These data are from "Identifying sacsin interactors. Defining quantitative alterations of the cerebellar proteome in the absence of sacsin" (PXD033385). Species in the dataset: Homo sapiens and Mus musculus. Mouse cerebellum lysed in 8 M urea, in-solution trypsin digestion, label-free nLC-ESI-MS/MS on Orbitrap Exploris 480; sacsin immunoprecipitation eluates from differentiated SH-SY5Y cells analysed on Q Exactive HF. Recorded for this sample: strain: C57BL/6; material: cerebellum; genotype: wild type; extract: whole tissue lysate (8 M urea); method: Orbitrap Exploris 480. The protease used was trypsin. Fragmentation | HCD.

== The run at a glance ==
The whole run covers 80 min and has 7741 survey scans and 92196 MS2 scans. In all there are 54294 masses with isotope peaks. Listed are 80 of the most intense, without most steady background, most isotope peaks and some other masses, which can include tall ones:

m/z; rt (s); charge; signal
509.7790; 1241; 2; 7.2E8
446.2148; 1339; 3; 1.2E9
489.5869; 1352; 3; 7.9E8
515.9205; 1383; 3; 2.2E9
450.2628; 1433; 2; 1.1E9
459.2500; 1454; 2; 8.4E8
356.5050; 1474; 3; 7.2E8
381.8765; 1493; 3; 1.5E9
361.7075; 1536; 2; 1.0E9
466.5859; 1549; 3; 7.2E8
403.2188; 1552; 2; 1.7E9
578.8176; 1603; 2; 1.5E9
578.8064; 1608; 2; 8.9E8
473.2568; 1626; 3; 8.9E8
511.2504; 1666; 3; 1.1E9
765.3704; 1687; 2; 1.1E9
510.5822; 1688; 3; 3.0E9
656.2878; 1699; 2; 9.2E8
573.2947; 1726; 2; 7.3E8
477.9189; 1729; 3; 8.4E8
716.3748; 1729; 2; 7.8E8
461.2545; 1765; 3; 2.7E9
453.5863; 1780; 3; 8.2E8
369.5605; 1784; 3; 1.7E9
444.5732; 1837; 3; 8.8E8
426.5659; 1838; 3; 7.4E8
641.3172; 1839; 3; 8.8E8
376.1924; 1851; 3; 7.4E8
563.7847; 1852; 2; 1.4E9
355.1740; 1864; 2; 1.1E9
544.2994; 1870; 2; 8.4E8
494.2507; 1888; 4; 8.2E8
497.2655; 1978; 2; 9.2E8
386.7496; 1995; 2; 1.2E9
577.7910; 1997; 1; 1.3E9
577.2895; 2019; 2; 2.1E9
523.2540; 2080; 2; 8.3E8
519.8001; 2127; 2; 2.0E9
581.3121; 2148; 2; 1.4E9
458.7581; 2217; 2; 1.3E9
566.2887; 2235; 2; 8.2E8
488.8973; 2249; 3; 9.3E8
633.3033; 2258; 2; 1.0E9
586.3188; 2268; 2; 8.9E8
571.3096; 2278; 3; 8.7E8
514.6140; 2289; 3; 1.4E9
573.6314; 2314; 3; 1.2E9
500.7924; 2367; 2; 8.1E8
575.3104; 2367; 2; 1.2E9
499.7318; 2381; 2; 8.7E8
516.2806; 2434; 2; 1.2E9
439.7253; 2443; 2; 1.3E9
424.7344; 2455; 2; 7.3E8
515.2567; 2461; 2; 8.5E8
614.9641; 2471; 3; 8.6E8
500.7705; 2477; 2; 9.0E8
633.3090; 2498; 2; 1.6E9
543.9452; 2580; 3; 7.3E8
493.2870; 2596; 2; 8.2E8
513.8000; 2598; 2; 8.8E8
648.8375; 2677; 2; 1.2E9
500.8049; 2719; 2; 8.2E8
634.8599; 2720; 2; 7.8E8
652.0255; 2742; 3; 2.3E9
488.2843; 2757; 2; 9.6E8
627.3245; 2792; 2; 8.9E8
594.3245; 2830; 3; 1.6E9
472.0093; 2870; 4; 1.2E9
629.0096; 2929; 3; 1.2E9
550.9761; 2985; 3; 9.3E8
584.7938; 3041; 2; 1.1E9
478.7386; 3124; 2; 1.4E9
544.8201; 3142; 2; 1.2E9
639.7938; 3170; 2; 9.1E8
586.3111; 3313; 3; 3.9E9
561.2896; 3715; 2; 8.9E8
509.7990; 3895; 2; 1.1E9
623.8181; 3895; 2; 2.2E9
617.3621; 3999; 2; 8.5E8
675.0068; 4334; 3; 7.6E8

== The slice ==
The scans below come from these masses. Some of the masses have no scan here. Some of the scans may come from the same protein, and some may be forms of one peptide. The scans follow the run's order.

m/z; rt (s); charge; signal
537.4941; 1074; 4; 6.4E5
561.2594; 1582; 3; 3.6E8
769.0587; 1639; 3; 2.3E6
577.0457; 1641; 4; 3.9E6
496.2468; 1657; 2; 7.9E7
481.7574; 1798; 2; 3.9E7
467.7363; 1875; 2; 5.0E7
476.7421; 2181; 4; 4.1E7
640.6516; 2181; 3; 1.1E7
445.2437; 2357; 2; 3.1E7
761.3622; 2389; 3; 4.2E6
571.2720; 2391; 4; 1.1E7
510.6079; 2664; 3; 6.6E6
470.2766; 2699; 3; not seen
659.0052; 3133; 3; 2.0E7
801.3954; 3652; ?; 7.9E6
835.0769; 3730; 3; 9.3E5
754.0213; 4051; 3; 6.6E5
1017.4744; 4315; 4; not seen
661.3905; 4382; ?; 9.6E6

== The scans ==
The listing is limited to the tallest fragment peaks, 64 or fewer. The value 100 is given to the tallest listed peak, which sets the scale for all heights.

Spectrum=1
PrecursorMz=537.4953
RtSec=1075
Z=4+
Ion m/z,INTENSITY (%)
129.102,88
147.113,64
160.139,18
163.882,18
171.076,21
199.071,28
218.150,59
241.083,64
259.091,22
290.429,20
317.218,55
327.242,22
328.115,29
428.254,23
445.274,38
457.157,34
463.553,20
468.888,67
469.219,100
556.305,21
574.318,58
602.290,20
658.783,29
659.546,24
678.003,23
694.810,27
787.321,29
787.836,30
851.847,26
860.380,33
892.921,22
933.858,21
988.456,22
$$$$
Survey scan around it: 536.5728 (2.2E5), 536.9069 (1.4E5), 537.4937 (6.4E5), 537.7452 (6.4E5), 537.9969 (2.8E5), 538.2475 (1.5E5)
Interpreted peaks:
147.113	y1
218.150	y2
317.218	y3
445.274	y4
574.318	y5
199.071	b2
328.115	b3
457.157	b4
658.783	b11++
787.321	b14++
851.847	b15++
129.102	y1-H2O
428.254	y4-NH3
556.305	y5-H2O
171.076	a2
241.083	int. EE-H2O
259.091	int. EE
Best hit: (pyro)-ESEEEEKKEESAGEEQVAK
Confidence: leaning
Protein: Neurofilament light polypeptide (Nefl, P08551), if the peptide is right

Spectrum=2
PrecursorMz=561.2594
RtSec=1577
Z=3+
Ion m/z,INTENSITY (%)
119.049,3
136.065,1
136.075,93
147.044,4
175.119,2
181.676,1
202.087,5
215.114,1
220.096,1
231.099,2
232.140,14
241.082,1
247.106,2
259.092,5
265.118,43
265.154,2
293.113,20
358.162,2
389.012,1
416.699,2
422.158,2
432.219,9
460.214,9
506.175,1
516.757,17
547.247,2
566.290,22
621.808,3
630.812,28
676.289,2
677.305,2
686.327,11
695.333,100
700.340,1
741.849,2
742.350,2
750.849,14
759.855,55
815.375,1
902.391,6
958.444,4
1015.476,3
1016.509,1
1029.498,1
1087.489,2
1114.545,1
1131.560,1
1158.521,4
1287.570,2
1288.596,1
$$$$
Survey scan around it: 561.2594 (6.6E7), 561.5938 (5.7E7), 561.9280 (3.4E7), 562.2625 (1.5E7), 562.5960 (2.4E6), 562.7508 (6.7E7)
Interpreted peaks:
175.119	y1
232.140	y2
432.219	y4
547.247	y5
676.289	y6
416.699	y7++
460.214	y8++
516.757	y9++
566.290	y10++
630.812	y11++
695.333	y12++
759.855	y13++
293.113	b2
422.158	b3
215.114	y2-NH3
902.391	y8-NH3
1015.476	y9-NH3
1114.545	y10-NH3
621.808	y11-H2O++
686.327	y12-H2O++
750.849	y13-H2O++
265.118	a2
231.099	int. EE-CO
241.082	int. EE-H2O
259.092	int. EE
358.162	int. EEV
136.075	Imm-Y
Best hit: YEEEVLSREDAEGR
Confidence: confident
Protein: Neurofilament light polypeptide (Nefl, P08551)

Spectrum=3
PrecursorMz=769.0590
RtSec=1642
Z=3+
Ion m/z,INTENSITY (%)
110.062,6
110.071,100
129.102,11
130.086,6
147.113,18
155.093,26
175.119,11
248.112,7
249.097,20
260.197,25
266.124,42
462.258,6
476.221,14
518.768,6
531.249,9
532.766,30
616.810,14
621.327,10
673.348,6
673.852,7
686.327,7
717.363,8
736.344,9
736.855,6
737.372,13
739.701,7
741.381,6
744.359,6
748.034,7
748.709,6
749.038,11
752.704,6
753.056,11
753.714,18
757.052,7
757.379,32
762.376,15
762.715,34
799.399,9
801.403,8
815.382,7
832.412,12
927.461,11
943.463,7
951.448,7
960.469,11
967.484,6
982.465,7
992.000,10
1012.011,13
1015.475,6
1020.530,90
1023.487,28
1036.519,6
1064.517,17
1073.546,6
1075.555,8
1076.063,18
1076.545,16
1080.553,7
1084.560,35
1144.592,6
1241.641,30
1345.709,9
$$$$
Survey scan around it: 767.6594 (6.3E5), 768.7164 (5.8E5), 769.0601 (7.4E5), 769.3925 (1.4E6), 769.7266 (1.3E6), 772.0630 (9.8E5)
Interpreted peaks:
147.113	y1
260.197	y2
462.258	y4
832.412	y7
960.469	y8
1073.546	y9
1144.592	y10
1241.641	y11
621.327	y11++
992.000	y18++
1020.530	y19++
1084.560	y20++
266.124	b2
951.448	b9
476.221	b9++
1064.517	b10
532.766	b10++
616.810	b12++
1345.709	b13
673.348	b13++
737.372	b14++
801.403	b15++
1023.487	b19++
129.102	y1-H2O
130.086	y1-NH3
815.382	y7-NH3
943.463	y8-NH3
1012.011	y19-NH3++
1075.555	y20-H2O++
1076.063	y20-NH3++
248.112	b2-H2O
249.097	b2-NH3
1036.519	a10
110.071	Imm-H
673.852	b13++ M+1
Best hit: HQGGASRQELPALQQNQSDLK
Confidence: confident
Protein: Actin cross-linking family 7 (Macf1, B1ARU4)

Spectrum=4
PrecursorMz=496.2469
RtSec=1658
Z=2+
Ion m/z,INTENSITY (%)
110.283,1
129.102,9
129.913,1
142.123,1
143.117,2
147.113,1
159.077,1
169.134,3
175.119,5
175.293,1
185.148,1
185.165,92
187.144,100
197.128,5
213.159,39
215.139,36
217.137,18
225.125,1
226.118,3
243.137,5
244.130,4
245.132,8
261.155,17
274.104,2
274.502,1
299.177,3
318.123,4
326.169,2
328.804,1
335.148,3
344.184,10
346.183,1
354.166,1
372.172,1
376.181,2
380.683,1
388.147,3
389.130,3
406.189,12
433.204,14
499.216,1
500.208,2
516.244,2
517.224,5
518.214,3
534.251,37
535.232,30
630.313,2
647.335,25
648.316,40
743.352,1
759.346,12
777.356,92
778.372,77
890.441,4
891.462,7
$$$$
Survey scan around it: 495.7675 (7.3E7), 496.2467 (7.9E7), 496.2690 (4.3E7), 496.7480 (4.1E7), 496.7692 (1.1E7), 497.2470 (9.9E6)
Interpreted peaks:
175.119	y1
335.148	y2
406.189	y3
535.232	y4
648.316	y5
777.356	y6
890.441	y7
215.139	b2
344.184	b3
318.123	y2-NH3
517.224	y4-H2O
630.313	y5-H2O
759.346	y6-H2O
197.128	b2-H2O
326.169	b3-H2O
187.144	a2
Best hit: TLEIEAC(cam)R
Confidence: confident
Protein: Neurofilament light polypeptide (Nefl, P08551)

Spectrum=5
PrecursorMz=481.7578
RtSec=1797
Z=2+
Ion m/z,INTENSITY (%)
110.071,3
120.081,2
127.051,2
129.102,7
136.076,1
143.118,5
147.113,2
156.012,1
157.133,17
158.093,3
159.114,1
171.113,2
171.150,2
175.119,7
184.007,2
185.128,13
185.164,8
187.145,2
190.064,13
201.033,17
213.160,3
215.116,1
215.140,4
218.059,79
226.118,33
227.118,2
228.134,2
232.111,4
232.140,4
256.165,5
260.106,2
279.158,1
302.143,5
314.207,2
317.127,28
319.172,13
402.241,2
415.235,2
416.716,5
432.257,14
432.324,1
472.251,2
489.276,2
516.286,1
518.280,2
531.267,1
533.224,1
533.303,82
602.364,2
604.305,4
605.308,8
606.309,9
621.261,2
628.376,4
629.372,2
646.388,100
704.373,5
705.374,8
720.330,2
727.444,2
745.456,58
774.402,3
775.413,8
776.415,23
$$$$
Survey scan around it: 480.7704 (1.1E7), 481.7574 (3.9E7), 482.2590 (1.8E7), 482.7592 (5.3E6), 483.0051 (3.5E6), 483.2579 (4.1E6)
Interpreted peaks:
175.119	y1
232.140	y2
319.172	y3
432.257	y4
533.303	y5
646.388	y6
745.456	y7
218.059	b2
317.127	b3
158.093	y1-NH3
215.116	y2-NH3
302.143	y3-NH3
628.376	y6-H2O
727.444	y7-H2O
190.064	a2
185.164	int. VI-CO
187.145	int. IT-CO
213.160	int. VI
215.140	int. IT
232.111	int. C(cam)V-CO
260.106	int. C(cam)V
314.207	int. VIT
Best hit: GC(cam)VITISGR
Confidence: confident
Protein: Cytosolic acyl coenzyme A thioester hydrolase (Acot7, Q91V12)

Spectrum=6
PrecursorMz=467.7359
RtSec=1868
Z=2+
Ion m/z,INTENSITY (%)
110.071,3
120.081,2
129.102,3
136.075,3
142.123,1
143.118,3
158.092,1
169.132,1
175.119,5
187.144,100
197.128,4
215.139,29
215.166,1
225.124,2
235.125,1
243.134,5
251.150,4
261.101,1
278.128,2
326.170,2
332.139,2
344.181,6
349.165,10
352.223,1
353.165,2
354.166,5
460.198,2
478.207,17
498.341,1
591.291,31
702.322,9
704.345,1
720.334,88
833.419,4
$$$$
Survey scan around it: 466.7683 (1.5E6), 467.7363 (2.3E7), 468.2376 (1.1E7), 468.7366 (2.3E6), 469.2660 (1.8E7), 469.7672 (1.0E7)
Compared with scan 4, the neutral mass is about 57.02 Da lighter. Shared peaks include scan 4's b2, b3 and y1. Moved by the same mass: scan 4's y2 to 278.128, y3 to 349.165, y4 to 478.207, y5 to 591.291, y6 to 720.334.
Interpreted peaks:
175.119	y1
278.128	y2
349.165	y3
478.207	y4
591.291	y5
720.334	y6
833.419	y7
215.139	b2
344.181	b3
158.092	y1-NH3
261.101	y2-NH3
332.139	y3-NH3
460.198	y4-H2O
702.322	y6-H2O
197.128	b2-H2O
326.170	b3-H2O
187.144	a2
225.124	int. LE-H2O
243.134	int. LE
Best hit: TLEIEACR
Confidence: confident
Protein: Neurofilament light polypeptide (Nefl, P08551)

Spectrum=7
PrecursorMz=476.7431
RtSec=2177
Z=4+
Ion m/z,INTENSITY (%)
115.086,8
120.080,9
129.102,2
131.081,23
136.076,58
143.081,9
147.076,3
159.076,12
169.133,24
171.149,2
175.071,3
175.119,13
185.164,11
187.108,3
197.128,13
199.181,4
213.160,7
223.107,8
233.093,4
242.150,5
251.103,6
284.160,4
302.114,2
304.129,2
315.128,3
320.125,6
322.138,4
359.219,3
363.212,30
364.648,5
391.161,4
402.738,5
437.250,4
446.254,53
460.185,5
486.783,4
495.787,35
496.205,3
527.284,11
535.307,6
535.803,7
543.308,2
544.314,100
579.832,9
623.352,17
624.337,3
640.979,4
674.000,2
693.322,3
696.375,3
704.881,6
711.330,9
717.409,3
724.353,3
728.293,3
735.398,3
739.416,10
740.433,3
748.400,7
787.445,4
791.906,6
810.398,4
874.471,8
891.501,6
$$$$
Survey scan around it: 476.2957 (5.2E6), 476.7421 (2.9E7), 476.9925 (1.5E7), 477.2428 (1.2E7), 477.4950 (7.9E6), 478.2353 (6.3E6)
Interpreted peaks:
175.119	y1
359.219	y6++
402.738	y7++
891.501	y8
446.254	y8++
495.787	y9++
544.314	y10++
363.212	y10+++
579.832	y11++
623.352	y12++
704.881	y13++
748.400	y14++
791.906	y15++
159.076	b2
322.138	b3
496.205	b5
787.445	y7-NH3
874.471	y8-NH3
437.250	y8-H2O++
486.783	y9-H2O++
535.307	y10-H2O++
535.803	y10-NH3++
304.129	b3-H2O
391.161	b4-H2O
728.293	b7-H2O
131.081	a2
147.076	int. SS-CO
169.133	int. PV-CO
175.071	int. SS
187.108	int. VS
197.128	int. PV
223.107	int. YS-CO
233.093	int. YS-H2O
251.103	int. YS
284.160	int. PVS
136.076	Imm-Y
Best hit: SAYSSYSAPVSSSLSVRR
Confidence: confident
Protein: Neurofilament light polypeptide (Nefl, P08551)

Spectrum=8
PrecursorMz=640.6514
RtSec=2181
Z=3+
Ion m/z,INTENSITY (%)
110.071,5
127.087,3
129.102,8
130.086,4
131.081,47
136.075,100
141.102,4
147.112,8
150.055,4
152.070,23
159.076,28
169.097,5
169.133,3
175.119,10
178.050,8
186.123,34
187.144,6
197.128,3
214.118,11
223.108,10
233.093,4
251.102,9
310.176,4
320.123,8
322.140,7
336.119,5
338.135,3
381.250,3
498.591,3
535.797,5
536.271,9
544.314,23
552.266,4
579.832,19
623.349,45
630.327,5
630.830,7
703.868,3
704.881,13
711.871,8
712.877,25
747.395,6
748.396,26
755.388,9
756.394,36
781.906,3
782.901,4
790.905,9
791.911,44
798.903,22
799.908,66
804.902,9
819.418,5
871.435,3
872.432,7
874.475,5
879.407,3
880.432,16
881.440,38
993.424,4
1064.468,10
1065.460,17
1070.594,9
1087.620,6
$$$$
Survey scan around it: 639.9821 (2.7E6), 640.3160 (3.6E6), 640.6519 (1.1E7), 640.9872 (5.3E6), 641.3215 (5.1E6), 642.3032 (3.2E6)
Interpreted peaks: none
Best hit: not identified

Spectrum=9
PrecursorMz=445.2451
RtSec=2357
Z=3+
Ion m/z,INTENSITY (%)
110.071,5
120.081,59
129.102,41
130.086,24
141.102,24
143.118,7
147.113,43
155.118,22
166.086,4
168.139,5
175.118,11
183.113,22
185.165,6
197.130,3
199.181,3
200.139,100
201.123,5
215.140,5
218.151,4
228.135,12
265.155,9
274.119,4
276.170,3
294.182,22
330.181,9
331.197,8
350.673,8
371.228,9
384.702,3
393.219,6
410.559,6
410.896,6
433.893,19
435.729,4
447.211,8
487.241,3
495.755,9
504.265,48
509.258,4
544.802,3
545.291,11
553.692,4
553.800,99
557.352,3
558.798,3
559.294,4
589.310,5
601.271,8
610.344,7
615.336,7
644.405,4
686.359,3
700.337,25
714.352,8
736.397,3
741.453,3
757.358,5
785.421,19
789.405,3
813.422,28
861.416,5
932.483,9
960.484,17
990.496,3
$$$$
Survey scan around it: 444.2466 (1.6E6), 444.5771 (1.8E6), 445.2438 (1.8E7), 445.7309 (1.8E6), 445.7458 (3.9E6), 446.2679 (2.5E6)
Interpreted peaks:
147.113	y1
294.182	y2
736.397	y6
504.265	y8++
553.800	y9++
610.344	y10++
228.135	b2
813.422	b7
129.102	y1-H2O
130.086	y1-NH3
276.170	y2-H2O
990.496	y8-NH3
495.755	y8-NH3++
544.802	y9-H2O++
545.291	y9-NH3++
200.139	a2
785.421	a7
120.081	Imm-F
Best hit: NIVDRTNNLFK
Confidence: confident
Protein: Transcription initiation factor IIB (Gtf2b, P62915)

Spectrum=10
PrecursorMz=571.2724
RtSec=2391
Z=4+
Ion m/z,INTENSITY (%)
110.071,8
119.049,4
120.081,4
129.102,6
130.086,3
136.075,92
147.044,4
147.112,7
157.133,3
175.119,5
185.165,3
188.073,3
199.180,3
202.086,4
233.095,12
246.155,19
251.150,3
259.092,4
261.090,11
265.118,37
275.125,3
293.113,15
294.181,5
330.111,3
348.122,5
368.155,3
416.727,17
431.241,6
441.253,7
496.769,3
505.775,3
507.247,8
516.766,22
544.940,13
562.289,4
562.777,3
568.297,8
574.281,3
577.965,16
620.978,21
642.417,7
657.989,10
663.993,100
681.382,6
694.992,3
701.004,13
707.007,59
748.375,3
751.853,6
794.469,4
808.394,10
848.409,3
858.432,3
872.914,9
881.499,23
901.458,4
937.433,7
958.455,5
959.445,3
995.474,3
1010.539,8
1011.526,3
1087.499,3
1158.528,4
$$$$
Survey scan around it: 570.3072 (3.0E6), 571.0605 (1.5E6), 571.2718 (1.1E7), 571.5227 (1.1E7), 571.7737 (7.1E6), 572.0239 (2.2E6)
Interpreted peaks:
175.119	y1
246.155	y2
416.727	y7++
516.766	y9++
574.281	y10++
507.247	y13+++
544.940	y14+++
577.965	y15+++
620.978	y16+++
663.993	y17+++
707.007	y18+++
293.113	b2
751.853	y13-NH3++
808.394	y14-NH3++
265.118	a2
233.095	int. ME-CO
259.092	int. EE
261.090	int. ME
136.075	Imm-Y
Best hit: YEEEVLSREDAEGRLMEAR
Confidence: confident
Protein: Neurofilament light polypeptide (Nefl, P08551)

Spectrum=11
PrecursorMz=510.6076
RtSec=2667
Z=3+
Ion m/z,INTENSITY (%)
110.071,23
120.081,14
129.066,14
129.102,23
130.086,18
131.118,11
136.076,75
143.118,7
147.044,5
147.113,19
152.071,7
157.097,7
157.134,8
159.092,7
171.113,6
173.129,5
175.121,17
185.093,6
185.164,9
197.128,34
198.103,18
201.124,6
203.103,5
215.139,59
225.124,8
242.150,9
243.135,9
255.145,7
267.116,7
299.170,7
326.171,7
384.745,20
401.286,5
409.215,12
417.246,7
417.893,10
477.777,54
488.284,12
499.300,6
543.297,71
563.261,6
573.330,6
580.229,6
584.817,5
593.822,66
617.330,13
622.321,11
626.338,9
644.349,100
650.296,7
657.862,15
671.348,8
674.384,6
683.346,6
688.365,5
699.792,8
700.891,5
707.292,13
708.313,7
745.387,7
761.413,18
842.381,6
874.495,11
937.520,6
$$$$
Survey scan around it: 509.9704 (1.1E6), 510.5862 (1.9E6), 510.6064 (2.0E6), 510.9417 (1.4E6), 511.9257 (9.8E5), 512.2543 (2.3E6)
Interpreted peaks:
175.121	y1
499.300	y4
384.745	y6++
477.777	y8++
543.297	y9++
593.822	y10++
644.349	y11++
700.891	y12++
243.135	b2
255.145	y2-NH3
937.520	y8-NH3
584.817	y10-H2O++
225.124	b2-H2O
326.171	b3-H2O
215.139	a2
185.093	int. TT-H2O
203.103	int. TT
Best hit: EITTMADRINLPR
Confidence: confident
Protein: Transcription initiation factor IIB (Gtf2b, P62915)

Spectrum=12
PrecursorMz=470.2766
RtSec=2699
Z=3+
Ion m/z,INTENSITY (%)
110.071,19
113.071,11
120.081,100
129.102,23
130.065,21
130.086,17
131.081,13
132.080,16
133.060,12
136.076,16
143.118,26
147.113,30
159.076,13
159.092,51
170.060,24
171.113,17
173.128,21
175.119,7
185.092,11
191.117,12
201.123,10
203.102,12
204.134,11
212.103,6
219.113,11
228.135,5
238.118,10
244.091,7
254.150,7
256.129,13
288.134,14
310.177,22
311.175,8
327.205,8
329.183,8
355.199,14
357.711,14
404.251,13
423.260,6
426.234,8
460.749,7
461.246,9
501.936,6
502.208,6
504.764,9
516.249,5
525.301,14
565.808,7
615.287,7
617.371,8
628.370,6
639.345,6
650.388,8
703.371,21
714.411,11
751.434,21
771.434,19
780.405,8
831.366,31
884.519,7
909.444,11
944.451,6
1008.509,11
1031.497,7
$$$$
Interpreted peaks:
147.113	y1
204.134	y2
404.251	y4
714.411	y7
357.711	y7++
771.434	y8
884.519	y9
171.113	b2
355.199	b4
426.234	b5
525.301	b6
129.102	y1-H2O
130.086	y1-NH3
143.118	a2
327.205	a4
238.118	int. APS-H2O
256.129	int. APS
Best hit: VAPSAVLGPNVSIGK
Confidence: confident
Protein: Mannose-1-phosphate guanylyltransferase regulatory subunit alpha (Gmppa, Q922H4)

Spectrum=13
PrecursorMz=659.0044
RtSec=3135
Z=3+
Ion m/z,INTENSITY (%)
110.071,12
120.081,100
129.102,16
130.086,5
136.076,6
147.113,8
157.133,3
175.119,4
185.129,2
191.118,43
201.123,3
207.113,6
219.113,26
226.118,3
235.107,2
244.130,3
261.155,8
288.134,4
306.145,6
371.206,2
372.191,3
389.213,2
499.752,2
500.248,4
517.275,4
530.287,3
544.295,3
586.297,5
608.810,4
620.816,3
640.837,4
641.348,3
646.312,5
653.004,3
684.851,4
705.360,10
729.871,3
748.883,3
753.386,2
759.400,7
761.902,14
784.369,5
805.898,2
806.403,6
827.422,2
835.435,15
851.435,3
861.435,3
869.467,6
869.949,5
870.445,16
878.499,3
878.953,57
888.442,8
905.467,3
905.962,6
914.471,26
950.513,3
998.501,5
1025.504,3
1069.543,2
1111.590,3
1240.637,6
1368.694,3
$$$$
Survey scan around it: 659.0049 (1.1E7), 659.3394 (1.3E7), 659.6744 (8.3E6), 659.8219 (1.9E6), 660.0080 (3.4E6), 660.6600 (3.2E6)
Interpreted peaks:
147.113	y1
261.155	y2
389.213	y3
517.275	y4
646.312	y5
759.400	y6
888.442	y7
1025.504	y8
640.837	y10++
705.360	y11++
761.902	y12++
835.435	y13++
878.953	y14++
914.471	y15++
219.113	b2
306.145	b3
851.435	b7
950.513	b8
608.810	b10++
729.871	b12++
129.102	y1-H2O
130.086	y1-NH3
244.130	y2-NH3
371.206	y3-H2O
372.191	y3-NH3
500.248	y4-NH3
753.386	y12-NH3++
869.949	y14-H2O++
905.467	y15-H2O++
288.134	b3-H2O
191.118	a2
653.004	p-H2O+++
207.113	int. SF-CO
235.107	int. SF
110.071	Imm-H
120.081	Imm-F
905.962	y15-H2O++ M+1
Best hit: FASFIERVHELEQQNK
Confidence: confident
Protein: Neurofilament light polypeptide (Nefl, P08551)

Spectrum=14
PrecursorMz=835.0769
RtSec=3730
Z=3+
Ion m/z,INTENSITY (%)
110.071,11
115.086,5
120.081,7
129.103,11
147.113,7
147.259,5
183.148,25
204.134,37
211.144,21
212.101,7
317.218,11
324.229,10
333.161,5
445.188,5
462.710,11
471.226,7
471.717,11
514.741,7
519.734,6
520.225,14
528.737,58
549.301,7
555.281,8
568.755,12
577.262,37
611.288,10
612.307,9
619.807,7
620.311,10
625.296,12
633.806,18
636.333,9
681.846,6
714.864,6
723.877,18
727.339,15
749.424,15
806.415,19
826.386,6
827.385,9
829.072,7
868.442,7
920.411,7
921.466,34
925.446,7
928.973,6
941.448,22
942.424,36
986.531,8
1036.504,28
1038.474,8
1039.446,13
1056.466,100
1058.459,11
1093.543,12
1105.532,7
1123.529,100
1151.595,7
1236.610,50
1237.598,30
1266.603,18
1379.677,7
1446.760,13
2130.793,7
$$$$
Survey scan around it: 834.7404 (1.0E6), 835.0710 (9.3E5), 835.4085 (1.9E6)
Interpreted peaks:
147.113	y1
204.134	y2
317.218	y3
549.301	y5
636.333	y6
749.424	y7
921.466	y9
1036.504	y10
1123.529	y11
1236.610	y12
1446.760	y14
723.877	y14++
555.281	b5
612.307	b6
727.339	b7
942.424	b9
471.717	b9++
1056.466	b10
528.737	b10++
577.262	b11++
1266.603	b12
633.806	b12++
1379.677	b13
129.103	y1-H2O
1105.532	y11-H2O
714.864	y14-H2O++
1093.543	y21-NH3++
462.710	b9-H2O++
1038.474	b10-H2O
1039.446	b10-NH3
519.734	b10-H2O++
520.225	b10-NH3++
568.755	b11-NH3++
625.296	b12-NH3++
681.846	b13-NH3++
829.072	p-NH3+++
183.148	int. PL-CO
211.144	int. PL
212.101	int. NP
324.229	int. PLL
Best hit: DPSRVGDSQNPLLSDGDLSTMIGK at M+1
Confidence: confident
Protein: Transcription initiation factor IIB (Gtf2b, P62915)

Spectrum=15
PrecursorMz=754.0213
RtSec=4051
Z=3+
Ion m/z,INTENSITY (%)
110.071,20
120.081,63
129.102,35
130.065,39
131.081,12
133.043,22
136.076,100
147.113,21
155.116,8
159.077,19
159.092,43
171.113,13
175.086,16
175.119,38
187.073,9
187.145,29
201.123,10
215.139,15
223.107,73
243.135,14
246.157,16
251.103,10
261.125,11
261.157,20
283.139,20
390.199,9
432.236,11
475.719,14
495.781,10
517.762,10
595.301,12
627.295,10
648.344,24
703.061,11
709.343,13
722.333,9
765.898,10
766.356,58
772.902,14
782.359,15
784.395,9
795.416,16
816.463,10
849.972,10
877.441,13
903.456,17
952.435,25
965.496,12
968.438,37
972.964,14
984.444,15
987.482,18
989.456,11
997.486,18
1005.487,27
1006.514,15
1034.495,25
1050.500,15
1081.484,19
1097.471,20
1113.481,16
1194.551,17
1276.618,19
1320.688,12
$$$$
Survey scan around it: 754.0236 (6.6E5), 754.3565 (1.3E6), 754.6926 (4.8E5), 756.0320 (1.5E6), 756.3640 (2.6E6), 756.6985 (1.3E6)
Interpreted peaks:
175.119	y1
246.157	y2
432.236	y3
595.301	y4
709.343	y5
766.356	y6
984.444	y7
1113.481	y8
1005.487	y16++
251.103	b2
648.344	b5
903.456	b8
1034.495	b9
517.762	b9++
1276.618	b11
784.395	b7-H2O
223.107	a2
1006.514	a9
131.081	int. GT-CO
159.077	int. GT
215.139	int. IE-CO
243.135	int. IE
136.076	Imm-Y
159.092	Imm-W
Best hit: SYQLRPGTMIEW(diox)GNYWAR
Confidence: fairly confident
Protein: Protein NipSnap homolog 2 (Nipsnap2, O55126)

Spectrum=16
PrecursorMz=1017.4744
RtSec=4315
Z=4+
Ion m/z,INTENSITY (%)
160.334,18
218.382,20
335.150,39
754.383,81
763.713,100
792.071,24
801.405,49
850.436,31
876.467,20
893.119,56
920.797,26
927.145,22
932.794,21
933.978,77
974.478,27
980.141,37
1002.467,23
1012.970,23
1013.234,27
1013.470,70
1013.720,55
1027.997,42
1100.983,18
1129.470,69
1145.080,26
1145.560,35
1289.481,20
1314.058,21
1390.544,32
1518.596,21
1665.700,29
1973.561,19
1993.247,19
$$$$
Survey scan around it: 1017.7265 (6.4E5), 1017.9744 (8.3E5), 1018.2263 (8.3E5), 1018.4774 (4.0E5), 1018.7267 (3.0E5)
Interpreted peaks:
335.150	y2
1129.470	y9
1289.481	y10
1390.544	y11
1518.596	y12
1665.700	y13
1100.983	y18++
850.436	b7
876.467	b16++
933.978	b17++
1027.997	b19++
1145.080	b21++
763.713	b21+++
801.405	b22+++
893.119	b24+++
980.141	b26+++
1012.970	p-H2O++++
1013.234	p-NH3++++
Best hit: YGRRPYGVGLLIAGYDDMGPHIFQTC(cam)PSANYFDC(cam)R
Confidence: fairly confident
Protein: Proteasome subunit alpha type-1 (Psma1, Q9R1P4)

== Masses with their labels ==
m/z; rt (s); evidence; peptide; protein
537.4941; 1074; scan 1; (pyro)-ESEEEEKKEESAGEEQVAK (uncertain); Nefl, if the peptide is right
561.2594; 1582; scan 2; YEEEVLSREDAEGR; Nefl
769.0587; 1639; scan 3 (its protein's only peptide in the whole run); HQGGASRQELPALQQNQSDLK; Macf1 (rests on one peptide)
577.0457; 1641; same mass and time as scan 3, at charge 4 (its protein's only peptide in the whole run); HQGGASRQELPALQQNQSDLK; Macf1 (rests on one peptide)
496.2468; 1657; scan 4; TLEIEAC(cam)R; Nefl
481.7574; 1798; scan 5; GC(cam)VITISGR; Acot7
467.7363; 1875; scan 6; TLEIEACR; Nefl
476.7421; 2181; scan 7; SAYSSYSAPVSSSLSVRR; Nefl
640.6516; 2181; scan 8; unlabelled; -
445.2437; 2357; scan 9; NIVDRTNNLFK; Gtf2b
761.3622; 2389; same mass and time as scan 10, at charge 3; YEEEVLSREDAEGRLMEAR; Nefl
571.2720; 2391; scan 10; YEEEVLSREDAEGRLMEAR; Nefl
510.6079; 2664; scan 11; EITTMADRINLPR; Gtf2b
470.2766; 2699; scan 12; VAPSAVLGPNVSIGK; Gmppa
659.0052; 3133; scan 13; FASFIERVHELEQQNK; Nefl
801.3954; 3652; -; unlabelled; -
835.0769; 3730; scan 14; DPSRVGDSQNPLLSDGDLSTMIGK at M+1; Gtf2b
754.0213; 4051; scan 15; SYQLRPGTMIEW(diox)GNYWAR; Nipsnap2
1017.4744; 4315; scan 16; YGRRPYGVGLLIAGYDDMGPHIFQTC(cam)PSANYFDC(cam)R; Psma1
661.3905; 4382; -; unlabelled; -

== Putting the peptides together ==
- Scans 2, 4, 6, 7, 10 and 13: 5 peptides of Neurofilament light polypeptide (Nefl, P08551). These scans cover residues 38-55, 101-116, 178-196 and 317-324 of its 543 residues. Scan 1 may belong here too.
- Scans 9, 11 and 14: 3 peptides of Transcription initiation factor IIB (Gtf2b, P62915). These scans cover residues 63-86 and 120-143 of its 316 residues.